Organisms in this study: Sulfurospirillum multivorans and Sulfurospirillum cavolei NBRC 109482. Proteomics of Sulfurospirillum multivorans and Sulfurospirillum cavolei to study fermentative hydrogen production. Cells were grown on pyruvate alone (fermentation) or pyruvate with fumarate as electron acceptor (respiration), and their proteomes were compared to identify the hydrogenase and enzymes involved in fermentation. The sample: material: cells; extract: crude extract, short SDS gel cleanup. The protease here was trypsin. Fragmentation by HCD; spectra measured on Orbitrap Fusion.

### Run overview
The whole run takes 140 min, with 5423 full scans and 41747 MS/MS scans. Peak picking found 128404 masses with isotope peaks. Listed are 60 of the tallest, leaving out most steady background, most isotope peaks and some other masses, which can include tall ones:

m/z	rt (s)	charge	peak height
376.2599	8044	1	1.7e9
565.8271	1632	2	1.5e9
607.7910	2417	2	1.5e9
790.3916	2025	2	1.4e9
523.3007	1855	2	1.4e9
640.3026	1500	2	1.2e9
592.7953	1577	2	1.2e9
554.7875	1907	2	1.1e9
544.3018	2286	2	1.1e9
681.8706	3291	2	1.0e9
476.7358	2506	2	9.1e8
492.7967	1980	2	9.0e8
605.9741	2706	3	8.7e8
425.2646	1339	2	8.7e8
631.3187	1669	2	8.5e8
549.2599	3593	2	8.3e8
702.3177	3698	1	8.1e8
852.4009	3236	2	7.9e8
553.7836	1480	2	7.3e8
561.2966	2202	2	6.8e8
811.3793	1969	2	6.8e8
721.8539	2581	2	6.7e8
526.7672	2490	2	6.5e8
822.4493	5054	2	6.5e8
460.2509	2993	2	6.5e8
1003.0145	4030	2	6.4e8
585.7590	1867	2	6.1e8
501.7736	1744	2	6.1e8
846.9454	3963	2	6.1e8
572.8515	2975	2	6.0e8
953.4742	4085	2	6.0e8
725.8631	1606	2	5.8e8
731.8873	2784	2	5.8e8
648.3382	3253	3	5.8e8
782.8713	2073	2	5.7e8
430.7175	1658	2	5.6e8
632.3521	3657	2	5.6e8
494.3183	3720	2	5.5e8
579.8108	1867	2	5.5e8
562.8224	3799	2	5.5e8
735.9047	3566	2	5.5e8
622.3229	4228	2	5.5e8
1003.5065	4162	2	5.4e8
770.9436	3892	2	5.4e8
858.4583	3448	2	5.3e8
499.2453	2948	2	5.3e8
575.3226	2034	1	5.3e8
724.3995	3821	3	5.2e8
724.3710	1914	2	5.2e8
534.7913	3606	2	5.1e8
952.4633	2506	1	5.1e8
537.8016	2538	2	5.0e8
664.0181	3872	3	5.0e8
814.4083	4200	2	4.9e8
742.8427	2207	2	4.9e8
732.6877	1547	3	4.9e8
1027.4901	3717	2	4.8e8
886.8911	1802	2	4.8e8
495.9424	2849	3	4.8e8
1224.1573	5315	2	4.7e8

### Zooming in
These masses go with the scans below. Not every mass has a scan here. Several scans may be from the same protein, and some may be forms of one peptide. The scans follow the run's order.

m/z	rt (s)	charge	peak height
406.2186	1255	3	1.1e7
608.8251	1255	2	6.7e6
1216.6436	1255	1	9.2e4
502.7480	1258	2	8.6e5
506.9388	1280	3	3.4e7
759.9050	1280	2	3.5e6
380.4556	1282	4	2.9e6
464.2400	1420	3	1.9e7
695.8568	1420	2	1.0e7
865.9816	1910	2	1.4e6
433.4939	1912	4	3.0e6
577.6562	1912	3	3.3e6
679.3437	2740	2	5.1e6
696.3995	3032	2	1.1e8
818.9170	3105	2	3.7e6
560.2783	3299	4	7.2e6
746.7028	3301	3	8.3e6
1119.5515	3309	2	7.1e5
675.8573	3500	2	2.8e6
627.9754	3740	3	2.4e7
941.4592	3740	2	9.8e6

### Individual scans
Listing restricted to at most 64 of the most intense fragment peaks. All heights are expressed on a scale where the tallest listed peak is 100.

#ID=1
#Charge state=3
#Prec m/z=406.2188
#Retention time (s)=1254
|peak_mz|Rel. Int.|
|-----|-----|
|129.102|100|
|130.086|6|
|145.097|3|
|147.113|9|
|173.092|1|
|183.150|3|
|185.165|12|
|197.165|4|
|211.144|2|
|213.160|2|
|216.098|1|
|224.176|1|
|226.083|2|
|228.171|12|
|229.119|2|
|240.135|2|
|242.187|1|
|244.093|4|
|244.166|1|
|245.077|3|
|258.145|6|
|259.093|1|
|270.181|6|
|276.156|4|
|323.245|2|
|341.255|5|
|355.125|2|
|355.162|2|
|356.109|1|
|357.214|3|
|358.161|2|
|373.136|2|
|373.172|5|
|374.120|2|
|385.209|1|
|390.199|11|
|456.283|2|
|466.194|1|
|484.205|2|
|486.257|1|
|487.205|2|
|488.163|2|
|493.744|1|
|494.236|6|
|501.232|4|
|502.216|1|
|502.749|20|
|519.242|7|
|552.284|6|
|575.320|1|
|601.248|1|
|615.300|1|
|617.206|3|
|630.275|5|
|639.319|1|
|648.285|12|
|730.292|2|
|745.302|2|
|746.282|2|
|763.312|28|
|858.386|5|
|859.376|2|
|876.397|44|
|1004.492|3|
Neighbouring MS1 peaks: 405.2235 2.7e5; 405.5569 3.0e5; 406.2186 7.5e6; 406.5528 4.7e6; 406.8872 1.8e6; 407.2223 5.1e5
Potential peptides:
#1 IVKIDEENEK | 99%
From: SSU ribosomal protein S1p (SMUL_0798, A0AA86AJX6)
Matched peaks: 147.113 [y1+], 276.156 [y2+], 390.199 [y3+], 519.242 [y4+], 648.285 [y5+], 763.312 [y6+], 876.397 [y7+], 1004.492 [y8+], 502.749 [y8++], 552.284 [y9++], 213.160 [b2+], 341.255 [b3+], 129.102 [y1-H2O+], 130.086 [y1-NH3+], 258.145 [y2-H2O+], 373.172 [y3-NH3+], 501.232 [y4-H2O+], 502.216 [y4-NH3+], 630.275 [y5-H2O+], 745.302 [y6-H2O+], 746.282 [y6-NH3+], 858.386 [y7-H2O+], 859.376 [y7-NH3+], 493.744 [y8-H2O++], 494.236 [y8-NH3++], 323.245 [b3-H2O+], 185.165 [a2+], 216.098 [EN-CO internal], 226.083 [EN-H2O internal], 228.171 [VK internal], 229.119 [ID internal], 242.187 [KI internal], 244.093 [EN internal], 245.077 [DE internal], 259.093 [EE internal], 355.125 [EEN-H2O internal], 356.109 [DEE-H2O internal], 357.214 [KID internal], 358.161 [IDE internal], 373.136 [EEN internal], 374.120 [DEE internal], 456.283 [VKID internal], 486.257 [KIDE internal], 487.205 [IDEE internal], 488.163 [DEEN internal]

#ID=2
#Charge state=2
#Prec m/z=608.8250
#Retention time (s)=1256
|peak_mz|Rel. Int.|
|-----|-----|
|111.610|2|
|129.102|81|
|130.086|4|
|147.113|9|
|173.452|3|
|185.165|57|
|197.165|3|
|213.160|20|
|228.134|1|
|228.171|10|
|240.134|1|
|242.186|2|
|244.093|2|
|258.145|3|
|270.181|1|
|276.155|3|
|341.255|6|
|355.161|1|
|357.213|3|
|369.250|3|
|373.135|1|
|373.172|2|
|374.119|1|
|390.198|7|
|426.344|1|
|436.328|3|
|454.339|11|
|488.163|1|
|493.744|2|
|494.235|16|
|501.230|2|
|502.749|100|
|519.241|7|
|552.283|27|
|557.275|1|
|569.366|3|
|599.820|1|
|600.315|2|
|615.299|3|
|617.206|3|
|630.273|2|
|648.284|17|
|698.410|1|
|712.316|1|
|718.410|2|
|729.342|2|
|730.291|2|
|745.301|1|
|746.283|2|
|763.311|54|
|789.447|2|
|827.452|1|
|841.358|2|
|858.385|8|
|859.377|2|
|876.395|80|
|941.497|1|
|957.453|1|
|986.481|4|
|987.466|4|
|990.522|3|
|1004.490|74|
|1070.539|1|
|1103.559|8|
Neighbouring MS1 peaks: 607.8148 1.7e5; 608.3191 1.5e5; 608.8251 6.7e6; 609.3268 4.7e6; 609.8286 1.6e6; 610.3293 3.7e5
Same neutral mass as scan 1, at another charge and at about the same time. Recurring here: that scan's y3+, y4+, y5+, y6+, y7+, y8+, y8++ and y9++.
Potential peptides:
#1 IVKIDEENEK | 99%
From: SSU ribosomal protein S1p (SMUL_0798, A0AA86AJX6)
Matched peaks: 147.113 [y1+], 276.155 [y2+], 390.198 [y3+], 519.241 [y4+], 648.284 [y5+], 763.311 [y6+], 876.395 [y7+], 1004.490 [y8+], 502.749 [y8++], 1103.559 [y9+], 552.283 [y9++], 213.160 [b2+], 341.255 [b3+], 454.339 [b4+], 569.366 [b5+], 698.410 [b6+], 827.452 [b7+], 941.497 [b8+], 1070.539 [b9+], 129.102 [y1-H2O+], 130.086 [y1-NH3+], 258.145 [y2-H2O+], 373.172 [y3-NH3+], 501.230 [y4-H2O+], 630.273 [y5-H2O+], 745.301 [y6-H2O+], 746.283 [y6-NH3+], 858.385 [y7-H2O+], 859.377 [y7-NH3+], 986.481 [y8-H2O+], 987.466 [y8-NH3+], 493.744 [y8-H2O++], 494.235 [y8-NH3++], 436.328 [b4-H2O+], 185.165 [a2+], 426.344 [a4+], 599.820 [prec-H2O++], 600.315 [prec-NH3++], 228.171 [VK internal], 242.186 [KI internal], 244.093 [EN internal], 357.213 [KID internal], 373.135 [EEN internal], 374.119 [DEE internal], 488.163 [DEEN internal]

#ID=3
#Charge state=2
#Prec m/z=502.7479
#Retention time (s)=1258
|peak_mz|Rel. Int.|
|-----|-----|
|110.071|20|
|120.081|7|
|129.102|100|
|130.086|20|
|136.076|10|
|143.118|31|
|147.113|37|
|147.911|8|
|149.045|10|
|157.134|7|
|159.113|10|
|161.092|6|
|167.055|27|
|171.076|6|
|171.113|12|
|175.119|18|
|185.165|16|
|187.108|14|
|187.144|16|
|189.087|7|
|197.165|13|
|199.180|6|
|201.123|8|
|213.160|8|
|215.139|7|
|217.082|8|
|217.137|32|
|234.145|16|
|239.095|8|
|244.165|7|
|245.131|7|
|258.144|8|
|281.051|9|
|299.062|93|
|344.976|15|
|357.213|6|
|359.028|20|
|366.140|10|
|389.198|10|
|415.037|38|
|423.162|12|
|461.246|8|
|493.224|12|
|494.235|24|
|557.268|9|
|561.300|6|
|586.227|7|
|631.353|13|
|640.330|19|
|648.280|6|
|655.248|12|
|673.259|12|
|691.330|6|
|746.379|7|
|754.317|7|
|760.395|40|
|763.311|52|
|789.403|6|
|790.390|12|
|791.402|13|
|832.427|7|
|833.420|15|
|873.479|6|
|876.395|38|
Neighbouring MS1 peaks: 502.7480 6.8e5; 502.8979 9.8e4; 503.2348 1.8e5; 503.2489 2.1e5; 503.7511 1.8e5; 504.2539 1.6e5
Relative to scan 1, this peptide measures about 212.15 Da lighter. The peaks in common include scan 1's y1+, y5+, y6+ and y7+.
Potential peptides:
#1 KIDEENEK | 98%
From: SSU ribosomal protein S1p (SMUL_0798, A0AA86AJX6)
Matched peaks: 147.113 [y1+], 648.280 [y5+], 763.311 [y6+], 876.395 [y7+], 357.213 [b3+], 129.102 [y1-H2O+], 130.086 [y1-NH3+], 258.144 [y2-H2O+], 494.235 [prec-NH3++]

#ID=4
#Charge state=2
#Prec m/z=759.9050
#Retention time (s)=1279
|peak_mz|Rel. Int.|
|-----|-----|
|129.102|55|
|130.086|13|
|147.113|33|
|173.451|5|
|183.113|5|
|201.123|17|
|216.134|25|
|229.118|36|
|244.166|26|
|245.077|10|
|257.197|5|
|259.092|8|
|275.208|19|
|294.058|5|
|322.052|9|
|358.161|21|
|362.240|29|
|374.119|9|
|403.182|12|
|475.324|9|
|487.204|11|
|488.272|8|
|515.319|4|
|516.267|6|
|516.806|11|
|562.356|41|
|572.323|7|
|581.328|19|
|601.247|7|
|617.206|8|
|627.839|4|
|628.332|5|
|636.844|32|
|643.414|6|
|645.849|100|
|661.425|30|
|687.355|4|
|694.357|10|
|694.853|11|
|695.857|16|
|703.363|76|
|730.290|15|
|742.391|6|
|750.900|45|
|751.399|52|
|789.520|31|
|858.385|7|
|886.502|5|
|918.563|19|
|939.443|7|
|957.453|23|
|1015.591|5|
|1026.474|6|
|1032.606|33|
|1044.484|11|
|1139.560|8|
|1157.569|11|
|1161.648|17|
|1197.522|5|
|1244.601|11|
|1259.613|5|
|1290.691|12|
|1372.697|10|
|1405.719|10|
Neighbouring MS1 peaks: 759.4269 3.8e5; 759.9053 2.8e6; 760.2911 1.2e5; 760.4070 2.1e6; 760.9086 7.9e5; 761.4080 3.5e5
Potential peptides:
#1 IDEENEKVSLSKK | 99%
From: SSU ribosomal protein S1p (SMUL_0798, A0AA86AJX6)
Matched peaks: 147.113 [y1+], 275.208 [y2+], 362.240 [y3+], 475.324 [y4+], 562.356 [y5+], 661.425 [y6+], 789.520 [y7+], 918.563 [y8+], 1032.606 [y9+], 516.806 [y9++], 1161.648 [y10+], 581.328 [y10++], 1290.691 [y11+], 645.849 [y11++], 1405.719 [y12+], 703.363 [y12++], 229.118 [b2+], 358.161 [b3+], 487.204 [b4+], 601.247 [b5+], 730.290 [b6+], 858.385 [b7+], 957.453 [b8+], 1044.484 [b9+], 1157.569 [b10+], 1244.601 [b11+], 1372.697 [b12+], 129.102 [y1-H2O+], 130.086 [y1-NH3+], 257.197 [y2-H2O+], 643.414 [y6-H2O+], 572.323 [y10-H2O++], 636.844 [y11-H2O++], 694.357 [y12-H2O++], 694.853 [y12-NH3++], 939.443 [b8-H2O+], 1026.474 [b9-H2O+], 1139.560 [b10-H2O+], 201.123 [a2+], 750.900 [prec-H2O++], 216.134 [SK internal], 245.077 [DE internal], 259.092 [EE internal], 374.119 [DEE internal], 751.399 [prec-H2O++ isotope]

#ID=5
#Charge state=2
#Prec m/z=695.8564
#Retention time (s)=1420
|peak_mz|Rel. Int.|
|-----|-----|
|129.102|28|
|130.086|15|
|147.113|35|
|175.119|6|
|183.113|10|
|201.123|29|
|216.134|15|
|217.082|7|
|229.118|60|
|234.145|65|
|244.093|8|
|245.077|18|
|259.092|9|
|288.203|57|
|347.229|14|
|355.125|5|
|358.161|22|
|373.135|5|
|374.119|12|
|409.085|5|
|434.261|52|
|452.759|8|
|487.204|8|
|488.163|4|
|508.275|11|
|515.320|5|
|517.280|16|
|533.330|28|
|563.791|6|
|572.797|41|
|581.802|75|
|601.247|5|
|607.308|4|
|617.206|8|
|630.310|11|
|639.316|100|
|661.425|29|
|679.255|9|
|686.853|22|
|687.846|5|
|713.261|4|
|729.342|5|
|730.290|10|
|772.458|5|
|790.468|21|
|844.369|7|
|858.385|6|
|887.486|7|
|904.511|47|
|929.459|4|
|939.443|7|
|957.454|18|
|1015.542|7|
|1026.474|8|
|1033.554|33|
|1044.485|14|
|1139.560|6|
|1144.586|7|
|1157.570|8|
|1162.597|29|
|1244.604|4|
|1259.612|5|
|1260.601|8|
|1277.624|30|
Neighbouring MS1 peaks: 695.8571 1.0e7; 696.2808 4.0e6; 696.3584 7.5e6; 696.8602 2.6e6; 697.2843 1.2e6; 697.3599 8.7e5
Against scan 4, the neutral mass is about 128.10 Da lighter. Shared peaks include scan 4's b5+, b6+, b7+, b8+, b9+, b10+, b11+ and y1+. Moved by the same mass: scan 4's y3+ to 234.145 (y2+ here), y4+ to 347.229 (y3+ here), y5+ to 434.261 (y4+ here), y6+ to 533.330 (y5+ here), y7+ to 661.425 (y6+ here).
Potential peptides:
#1 IDEENEKVSLSK | 99%
From: SSU ribosomal protein S1p (SMUL_0798, A0AA86AJX6)
Matched peaks: 147.113 [y1+], 234.145 [y2+], 347.229 [y3+], 434.261 [y4+], 533.330 [y5+], 661.425 [y6+], 790.468 [y7+], 904.511 [y8+], 452.759 [y8++], 1033.554 [y9+], 517.280 [y9++], 1162.597 [y10+], 581.802 [y10++], 1277.624 [y11+], 639.316 [y11++], 229.118 [b2+], 358.161 [b3+], 487.204 [b4+], 601.247 [b5+], 730.290 [b6+], 858.385 [b7+], 957.454 [b8+], 1044.485 [b9+], 1157.570 [b10+], 1244.604 [b11+], 129.102 [y1-H2O+], 130.086 [y1-NH3+], 216.134 [y2-H2O+], 515.320 [y5-H2O+], 772.458 [y7-H2O+], 887.486 [y8-NH3+], 1015.542 [y9-H2O+], 508.275 [y9-H2O++], 1144.586 [y10-H2O+], 572.797 [y10-H2O++], 1259.612 [y11-H2O+], 1260.601 [y11-NH3+], 630.310 [y11-H2O++], 713.261 [b6-NH3+], 939.443 [b8-H2O+], 1026.474 [b9-H2O+], 1139.560 [b10-H2O+], 201.123 [a2+], 929.459 [a8+], 686.853 [prec-H2O++], 217.082 [DE-CO internal], 244.093 [EN internal], 245.077 [DE internal], 259.092 [EE internal], 355.125 [EEN-H2O internal], 373.135 [EEN internal], 374.119 [DEE internal], 488.163 [DEEN internal]

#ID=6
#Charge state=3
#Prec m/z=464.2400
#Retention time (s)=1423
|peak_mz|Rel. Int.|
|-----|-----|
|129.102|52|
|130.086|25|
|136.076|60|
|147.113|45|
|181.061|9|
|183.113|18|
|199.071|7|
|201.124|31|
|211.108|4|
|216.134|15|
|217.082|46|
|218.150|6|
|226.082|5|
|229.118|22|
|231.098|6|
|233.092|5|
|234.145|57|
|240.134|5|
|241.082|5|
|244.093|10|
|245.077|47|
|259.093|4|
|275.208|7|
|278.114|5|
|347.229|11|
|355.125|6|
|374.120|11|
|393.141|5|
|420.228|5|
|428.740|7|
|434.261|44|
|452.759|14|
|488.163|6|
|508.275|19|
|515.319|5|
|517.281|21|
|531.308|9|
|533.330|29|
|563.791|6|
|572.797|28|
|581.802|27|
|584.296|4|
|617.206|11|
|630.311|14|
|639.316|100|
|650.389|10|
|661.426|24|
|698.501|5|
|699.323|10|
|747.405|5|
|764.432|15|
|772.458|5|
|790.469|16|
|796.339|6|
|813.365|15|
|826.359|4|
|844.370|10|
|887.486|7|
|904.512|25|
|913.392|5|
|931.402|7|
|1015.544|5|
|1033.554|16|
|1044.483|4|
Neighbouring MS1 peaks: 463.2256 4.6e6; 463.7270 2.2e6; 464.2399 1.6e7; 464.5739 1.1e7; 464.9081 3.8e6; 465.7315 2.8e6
The same neutral mass as scan 5, in a different charge state and at about the same time. Shared peaks include that scan's y6+, y7+, y8+, y8++, y9+, y9++, y10++ and y11++.
Potential peptides:
#1 IDEENEKVSLSK | 99%
From: SSU ribosomal protein S1p (SMUL_0798, A0AA86AJX6)
Matched peaks: 147.113 [y1+], 234.145 [y2+], 347.229 [y3+], 434.261 [y4+], 533.330 [y5+], 661.426 [y6+], 790.469 [y7+], 904.512 [y8+], 452.759 [y8++], 1033.554 [y9+], 517.281 [y9++], 581.802 [y10++], 639.316 [y11++], 229.118 [b2+], 1044.483 [b9+], 129.102 [y1-H2O+], 130.086 [y1-NH3+], 216.134 [y2-H2O+], 515.319 [y5-H2O+], 772.458 [y7-H2O+], 887.486 [y8-NH3+], 1015.544 [y9-H2O+], 508.275 [y9-H2O++], 572.797 [y10-H2O++], 630.311 [y11-H2O++], 211.108 [b2-H2O+], 201.124 [a2+], 217.082 [DE-CO internal], 226.082 [EN-H2O internal], 231.098 [EE-CO internal], 241.082 [EE-H2O internal], 244.093 [EN internal], 245.077 [DE internal], 259.093 [EE internal], 374.120 [DEE internal], 488.163 [DEEN internal]

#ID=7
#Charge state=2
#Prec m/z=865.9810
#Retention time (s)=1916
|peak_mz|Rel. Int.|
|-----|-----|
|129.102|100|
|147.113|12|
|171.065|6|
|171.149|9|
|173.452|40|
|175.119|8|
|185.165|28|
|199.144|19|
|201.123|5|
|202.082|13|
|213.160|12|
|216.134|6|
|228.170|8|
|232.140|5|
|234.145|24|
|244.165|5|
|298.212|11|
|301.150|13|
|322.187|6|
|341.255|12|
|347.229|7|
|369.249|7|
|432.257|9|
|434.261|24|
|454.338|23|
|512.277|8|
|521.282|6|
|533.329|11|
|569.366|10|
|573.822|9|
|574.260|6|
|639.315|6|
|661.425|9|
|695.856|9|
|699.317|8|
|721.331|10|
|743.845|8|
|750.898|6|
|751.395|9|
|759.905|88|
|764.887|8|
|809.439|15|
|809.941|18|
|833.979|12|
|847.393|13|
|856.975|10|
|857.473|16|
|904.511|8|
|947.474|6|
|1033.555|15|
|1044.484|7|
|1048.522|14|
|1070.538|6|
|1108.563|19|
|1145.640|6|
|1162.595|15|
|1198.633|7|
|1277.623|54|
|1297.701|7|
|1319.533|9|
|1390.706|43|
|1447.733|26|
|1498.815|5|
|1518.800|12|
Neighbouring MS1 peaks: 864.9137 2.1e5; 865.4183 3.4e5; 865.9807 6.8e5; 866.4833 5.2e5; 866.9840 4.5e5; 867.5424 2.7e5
Relative to scan 5, this peptide measures about 340.25 Da heavier. Shared peaks include scan 5's y4+, y5+, y6+, y8+, y9+, y10+, y11+ and y11++. Shifted by that mass: that scan's b2+ to 569.366 (b5+ here), b6+ to 1070.538 (b9+ here), b7+ to 1198.633 (b10+ here), b8+ to 1297.701 (b11+ here).
Potential peptides:
#1 IVKIDEENEKVSLSK | 99%
From: SSU ribosomal protein S1p (SMUL_0798, A0AA86AJX6)
Matched peaks: 147.113 [y1+], 234.145 [y2+], 347.229 [y3+], 434.261 [y4+], 533.329 [y5+], 661.425 [y6+], 904.511 [y8+], 1033.555 [y9+], 1162.595 [y10+], 1277.623 [y11+], 639.315 [y11++], 1390.706 [y12+], 695.856 [y12++], 1518.800 [y13+], 759.905 [y13++], 809.439 [y14++], 213.160 [b2+], 341.255 [b3+], 454.338 [b4+], 569.366 [b5+], 1070.538 [b9+], 1198.633 [b10+], 1297.701 [b11+], 129.102 [y1-H2O+], 216.134 [y2-H2O+], 750.898 [y13-H2O++], 751.395 [y13-NH3++], 185.165 [a2+], 856.975 [prec-H2O++], 857.473 [prec-NH3++], 201.123 [SL internal], 228.170 [VK internal], 809.941 [y14++ isotope]

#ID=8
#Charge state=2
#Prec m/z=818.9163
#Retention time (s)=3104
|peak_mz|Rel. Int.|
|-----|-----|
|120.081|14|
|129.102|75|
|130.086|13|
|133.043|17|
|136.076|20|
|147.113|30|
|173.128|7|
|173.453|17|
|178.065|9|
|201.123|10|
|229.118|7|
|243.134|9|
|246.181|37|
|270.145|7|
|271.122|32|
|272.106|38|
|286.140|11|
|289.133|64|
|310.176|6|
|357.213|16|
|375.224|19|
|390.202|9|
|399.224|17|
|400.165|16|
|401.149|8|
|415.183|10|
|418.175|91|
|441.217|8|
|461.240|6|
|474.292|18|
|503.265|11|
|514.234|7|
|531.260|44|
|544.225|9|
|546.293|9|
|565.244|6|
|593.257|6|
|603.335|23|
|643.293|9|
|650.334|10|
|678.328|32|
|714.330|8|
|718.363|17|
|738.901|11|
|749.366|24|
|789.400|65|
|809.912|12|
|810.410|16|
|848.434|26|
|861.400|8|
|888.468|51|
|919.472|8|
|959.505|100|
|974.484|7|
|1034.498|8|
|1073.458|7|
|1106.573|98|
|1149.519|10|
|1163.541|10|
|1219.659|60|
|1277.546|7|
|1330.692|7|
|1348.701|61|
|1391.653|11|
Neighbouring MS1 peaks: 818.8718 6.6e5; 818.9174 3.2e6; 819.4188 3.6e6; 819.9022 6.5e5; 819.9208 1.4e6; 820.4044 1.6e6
Potential peptides:
#1 C(cam)KELFAVADEVEVK | 99%
From: SSU ribosomal protein S1p (SMUL_0798, A0AA86AJX6)
Matched peaks: 147.113 [y1+], 246.181 [y2+], 375.224 [y3+], 474.292 [y4+], 603.335 [y5+], 718.363 [y6+], 789.400 [y7+], 888.468 [y8+], 959.505 [y9+], 1106.573 [y10+], 1219.659 [y11+], 1348.701 [y12+], 738.901 [y13++], 289.133 [b2+], 418.175 [b3+], 531.260 [b4+], 678.328 [b5+], 749.366 [b6+], 848.434 [b7+], 919.472 [b8+], 1034.498 [b9+], 1163.541 [b10+], 1391.653 [b12+], 129.102 [y1-H2O+], 130.086 [y1-NH3+], 357.213 [y3-H2O+], 1330.692 [y12-H2O+], 271.122 [b2-H2O+], 272.106 [b2-NH3+], 400.165 [b3-H2O+], 401.149 [b3-NH3+], 514.234 [b4-NH3+], 133.043 [a1+], 503.265 [a4+], 650.334 [a5+], 809.912 [prec-H2O++], 810.410 [prec-NH3++], 201.123 [EV-CO internal], 229.118 [EV internal], 243.134 [EL internal], 286.140 [VAD internal], 390.202 [ELF internal], 415.183 [VADE internal], 461.240 [ELFA internal], 120.081 [imm(F)]

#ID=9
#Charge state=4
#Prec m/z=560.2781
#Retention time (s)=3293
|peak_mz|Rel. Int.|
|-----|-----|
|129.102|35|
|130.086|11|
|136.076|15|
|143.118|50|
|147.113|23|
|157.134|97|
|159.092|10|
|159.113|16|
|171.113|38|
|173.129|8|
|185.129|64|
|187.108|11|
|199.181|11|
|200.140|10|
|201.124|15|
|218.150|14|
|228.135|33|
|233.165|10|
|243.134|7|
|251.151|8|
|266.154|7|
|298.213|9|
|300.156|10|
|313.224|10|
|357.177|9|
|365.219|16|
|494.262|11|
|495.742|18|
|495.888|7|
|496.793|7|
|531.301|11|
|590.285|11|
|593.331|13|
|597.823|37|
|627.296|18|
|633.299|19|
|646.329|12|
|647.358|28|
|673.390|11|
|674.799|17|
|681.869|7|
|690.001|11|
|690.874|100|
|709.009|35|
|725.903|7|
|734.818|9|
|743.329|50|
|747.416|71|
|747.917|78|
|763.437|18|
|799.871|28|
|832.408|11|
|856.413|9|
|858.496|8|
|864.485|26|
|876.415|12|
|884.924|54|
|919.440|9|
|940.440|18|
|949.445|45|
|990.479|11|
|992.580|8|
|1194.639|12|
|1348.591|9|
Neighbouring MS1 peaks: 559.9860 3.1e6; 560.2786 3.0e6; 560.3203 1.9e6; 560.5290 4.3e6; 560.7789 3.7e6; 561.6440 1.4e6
Potential peptides:
#1 IGGIEGLLHNEDASWDRNNK | 99%
From: SSU ribosomal protein S1p (SMUL_0798, A0AA86AJX6)
Matched peaks: 147.113 [y1+], 531.301 [y4+], 266.154 [y4++], 646.329 [y5+], 832.408 [y6+], 919.440 [y7+], 990.479 [y8+], 495.742 [y8++], 1348.591 [y11+], 674.799 [y11++], 743.329 [y12++], 495.888 [y12+++], 799.871 [y13++], 856.413 [y14++], 884.924 [y15++], 590.285 [y15+++], 949.445 [y16++], 633.299 [y16+++], 690.001 [y18+++], 709.009 [y19+++], 171.113 [b2+], 228.135 [b3+], 129.102 [y1-H2O+], 130.086 [y1-NH3+], 734.818 [y12-NH3++], 876.415 [y15-NH3++], 940.440 [y16-H2O++], 143.118 [a2+], 200.140 [a3+], 243.134 [IE internal], 251.151 [LH internal], 300.156 [GIE internal], 357.177 [GGIE internal], 159.092 [imm(W)]

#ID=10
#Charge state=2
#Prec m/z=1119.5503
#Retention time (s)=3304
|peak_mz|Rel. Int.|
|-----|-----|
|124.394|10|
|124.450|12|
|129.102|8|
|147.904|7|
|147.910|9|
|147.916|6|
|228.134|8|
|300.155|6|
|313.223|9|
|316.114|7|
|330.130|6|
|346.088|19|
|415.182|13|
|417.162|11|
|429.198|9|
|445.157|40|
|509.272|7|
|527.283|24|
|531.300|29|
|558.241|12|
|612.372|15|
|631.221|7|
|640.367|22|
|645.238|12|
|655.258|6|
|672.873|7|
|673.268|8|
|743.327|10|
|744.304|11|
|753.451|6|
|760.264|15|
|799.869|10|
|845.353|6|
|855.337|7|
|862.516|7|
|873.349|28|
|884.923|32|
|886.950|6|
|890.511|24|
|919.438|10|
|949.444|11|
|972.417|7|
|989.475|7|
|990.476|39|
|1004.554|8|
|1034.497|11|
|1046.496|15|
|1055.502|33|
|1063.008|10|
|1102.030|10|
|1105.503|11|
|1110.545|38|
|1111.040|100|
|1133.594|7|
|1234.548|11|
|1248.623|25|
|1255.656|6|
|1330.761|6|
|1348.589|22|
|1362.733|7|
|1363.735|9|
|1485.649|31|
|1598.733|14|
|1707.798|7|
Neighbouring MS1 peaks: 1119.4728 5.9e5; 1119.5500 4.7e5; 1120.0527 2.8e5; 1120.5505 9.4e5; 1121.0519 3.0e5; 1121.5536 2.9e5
Same neutral mass as scan 9, at another charge and at about the same time. Shared peaks include that scan's y4+, y7+, y8+, y11+, y12++, y13++, y15++ and y16++.
Potential peptides:
#1 IGGIEGLLHNEDASWDRNNK | 99%
From: SSU ribosomal protein S1p (SMUL_0798, A0AA86AJX6)
Matched peaks: 531.300 [y4+], 919.438 [y7+], 990.476 [y8+], 1105.503 [y9+], 1234.548 [y10+], 1348.589 [y11+], 1485.649 [y12+], 743.327 [y12++], 1598.733 [y13+], 799.869 [y13++], 884.923 [y15++], 949.444 [y16++], 1034.497 [y18++], 1063.008 [y19++], 228.134 [b3+], 527.283 [b6+], 640.367 [b7+], 753.451 [b8+], 890.511 [b9+], 1004.554 [b10+], 1133.594 [b11+], 1248.623 [b12+], 1707.798 [b16+], 989.475 [b18++], 1046.496 [b19++], 129.102 [y1-H2O+], 509.272 [b6-H2O+], 612.372 [a7+], 862.516 [a9+], 1110.545 [prec-H2O++], 1111.040 [prec-NH3++], 300.155 [GIE internal], 316.114 [EDA internal]

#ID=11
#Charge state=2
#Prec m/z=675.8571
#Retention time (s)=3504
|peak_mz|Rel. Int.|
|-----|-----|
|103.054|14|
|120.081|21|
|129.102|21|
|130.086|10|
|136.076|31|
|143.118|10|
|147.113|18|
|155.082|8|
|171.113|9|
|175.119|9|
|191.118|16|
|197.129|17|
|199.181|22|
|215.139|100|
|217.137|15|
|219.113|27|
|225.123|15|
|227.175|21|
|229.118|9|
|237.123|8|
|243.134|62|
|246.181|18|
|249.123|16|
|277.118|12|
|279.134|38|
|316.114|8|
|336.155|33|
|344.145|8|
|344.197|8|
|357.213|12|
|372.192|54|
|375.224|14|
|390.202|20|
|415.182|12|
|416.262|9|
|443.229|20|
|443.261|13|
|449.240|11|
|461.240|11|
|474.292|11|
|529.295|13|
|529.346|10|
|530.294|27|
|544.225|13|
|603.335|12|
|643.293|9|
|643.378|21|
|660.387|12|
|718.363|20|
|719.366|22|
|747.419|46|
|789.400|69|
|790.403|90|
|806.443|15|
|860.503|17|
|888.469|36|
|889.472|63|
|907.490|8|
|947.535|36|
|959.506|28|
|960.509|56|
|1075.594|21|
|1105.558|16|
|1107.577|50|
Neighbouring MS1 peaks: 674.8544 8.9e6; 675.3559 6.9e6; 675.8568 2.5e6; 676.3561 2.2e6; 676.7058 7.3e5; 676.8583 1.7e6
Potential peptides:
#1 ELFAVADEVEVK selected as M+2 | 99%
From: SSU ribosomal protein S1p (SMUL_0798, A0AA86AJX6)
Matched peaks: 147.113 [y1+], 246.181 [y2+], 375.224 [y3+], 474.292 [y4+], 603.335 [y5+], 718.363 [y6+], 789.400 [y7+], 888.469 [y8+], 959.506 [y9+], 243.134 [b2+], 390.202 [b3+], 461.240 [b4+], 129.102 [y1-H2O+], 130.086 [y1-NH3+], 357.213 [y3-H2O+], 225.123 [b2-H2O+], 372.192 [b3-H2O+], 443.229 [b4-H2O+], 215.139 [a2+], 316.114 [ADE internal], 344.145 [DEV internal], 415.182 [VADE internal], 120.081 [imm(F)], 719.366 [y6+ isotope], 790.403 [y7+ isotope], 889.472 [y8+ isotope], 960.509 [y9+ isotope]

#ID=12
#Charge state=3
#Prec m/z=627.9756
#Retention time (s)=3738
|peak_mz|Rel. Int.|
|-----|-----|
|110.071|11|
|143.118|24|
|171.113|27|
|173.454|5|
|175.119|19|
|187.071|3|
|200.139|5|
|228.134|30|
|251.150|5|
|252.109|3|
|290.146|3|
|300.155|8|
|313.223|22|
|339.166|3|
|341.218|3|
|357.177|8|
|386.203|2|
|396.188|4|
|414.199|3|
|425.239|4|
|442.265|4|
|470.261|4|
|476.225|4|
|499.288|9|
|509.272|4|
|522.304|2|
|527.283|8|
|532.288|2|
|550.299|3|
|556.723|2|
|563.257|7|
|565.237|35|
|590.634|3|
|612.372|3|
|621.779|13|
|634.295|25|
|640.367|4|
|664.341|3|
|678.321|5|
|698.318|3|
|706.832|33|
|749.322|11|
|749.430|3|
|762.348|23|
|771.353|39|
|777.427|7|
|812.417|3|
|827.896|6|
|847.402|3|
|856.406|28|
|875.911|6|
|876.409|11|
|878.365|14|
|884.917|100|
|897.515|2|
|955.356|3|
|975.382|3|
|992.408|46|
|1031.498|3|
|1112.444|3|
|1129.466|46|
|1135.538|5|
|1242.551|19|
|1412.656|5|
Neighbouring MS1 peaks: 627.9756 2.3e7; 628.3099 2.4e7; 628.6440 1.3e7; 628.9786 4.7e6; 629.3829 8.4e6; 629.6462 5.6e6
Compared with scan 9, the neutral mass is about 356.18 Da lighter. Recurring here: scan 9's b2+ and b3+. Shifted by that mass: that scan's y4+ to 175.119 (y1+ here), y5+ to 290.146 (y2+ here), y6+ to 476.225 (y3+ here), y7+ to 563.257 (y4+ here), y8+ to 634.295 (y5+ here).
Potential peptides:
#1 IGGIEGLLHNEDASWDR | 99%
From: SSU ribosomal protein S1p (SMUL_0798, A0AA86AJX6)
Matched peaks: 175.119 [y1+], 290.146 [y2+], 476.225 [y3+], 563.257 [y4+], 634.295 [y5+], 749.322 [y6+], 878.365 [y7+], 992.408 [y8+], 1129.466 [y9+], 565.237 [y9++], 1242.551 [y10+], 621.779 [y10++], 678.321 [y11++], 1412.656 [y12+], 706.832 [y12++], 771.353 [y13++], 827.896 [y14++], 856.406 [y15++], 884.917 [y16++], 171.113 [b2+], 228.134 [b3+], 341.218 [b4+], 470.261 [b5+], 527.283 [b6+], 640.367 [b7+], 975.382 [y8-NH3+], 1112.444 [y9-NH3+], 556.723 [y9-NH3++], 698.318 [y12-NH3++], 762.348 [y13-H2O++], 847.402 [y15-H2O++], 875.911 [y16-H2O++], 876.409 [y16-NH3++], 509.272 [b6-H2O+], 143.118 [a2+], 200.139 [a3+], 313.223 [a4+], 442.265 [a5+], 499.288 [a6+], 612.372 [a7+], 187.071 [EG internal], 251.150 [LH internal], 252.109 [HN internal], 300.155 [GIE internal], 357.177 [GGIE internal], 110.071 [imm(H)]

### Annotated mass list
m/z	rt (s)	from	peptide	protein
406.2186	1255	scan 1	IVKIDEENEK	SSU ribosomal protein S1p (A0AA86AJX6)
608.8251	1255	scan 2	IVKIDEENEK	SSU ribosomal protein S1p (A0AA86AJX6)
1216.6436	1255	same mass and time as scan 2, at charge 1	IVKIDEENEK	SSU ribosomal protein S1p (A0AA86AJX6)
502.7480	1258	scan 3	KIDEENEK	SSU ribosomal protein S1p (A0AA86AJX6)
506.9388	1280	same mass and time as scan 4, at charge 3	IDEENEKVSLSKK	SSU ribosomal protein S1p (A0AA86AJX6)
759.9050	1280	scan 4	IDEENEKVSLSKK	SSU ribosomal protein S1p (A0AA86AJX6)
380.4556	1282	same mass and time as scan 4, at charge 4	IDEENEKVSLSKK	SSU ribosomal protein S1p (A0AA86AJX6)
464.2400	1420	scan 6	IDEENEKVSLSK	SSU ribosomal protein S1p (A0AA86AJX6)
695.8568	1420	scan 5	IDEENEKVSLSK	SSU ribosomal protein S1p (A0AA86AJX6)
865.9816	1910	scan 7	IVKIDEENEKVSLSK	SSU ribosomal protein S1p (A0AA86AJX6)
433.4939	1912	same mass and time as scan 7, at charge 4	IVKIDEENEKVSLSK	SSU ribosomal protein S1p (A0AA86AJX6)
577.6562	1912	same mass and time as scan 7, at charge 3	IVKIDEENEKVSLSK	SSU ribosomal protein S1p (A0AA86AJX6)
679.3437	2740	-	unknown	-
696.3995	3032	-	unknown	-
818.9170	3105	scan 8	C(cam)KELFAVADEVEVK	SSU ribosomal protein S1p (A0AA86AJX6)
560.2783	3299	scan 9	IGGIEGLLHNEDASWDRNNK	SSU ribosomal protein S1p (A0AA86AJX6)
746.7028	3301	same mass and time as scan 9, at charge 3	IGGIEGLLHNEDASWDRNNK	SSU ribosomal protein S1p (A0AA86AJX6)
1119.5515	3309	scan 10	IGGIEGLLHNEDASWDRNNK	SSU ribosomal protein S1p (A0AA86AJX6)
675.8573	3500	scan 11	ELFAVADEVEVK selected as M+2	SSU ribosomal protein S1p (A0AA86AJX6)
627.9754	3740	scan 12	IGGIEGLLHNEDASWDR	SSU ribosomal protein S1p (A0AA86AJX6)
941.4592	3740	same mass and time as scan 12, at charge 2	IGGIEGLLHNEDASWDR	SSU ribosomal protein S1p (A0AA86AJX6)

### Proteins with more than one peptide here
- Scans 1, 2, 3, 4, 5, 6, 7, 8, 9, 10, 11 and 12: 9 peptides of SSU ribosomal protein S1p (SMUL_0798, A0AA86AJX6). These scans cover residues 407-456 of its 569 residues.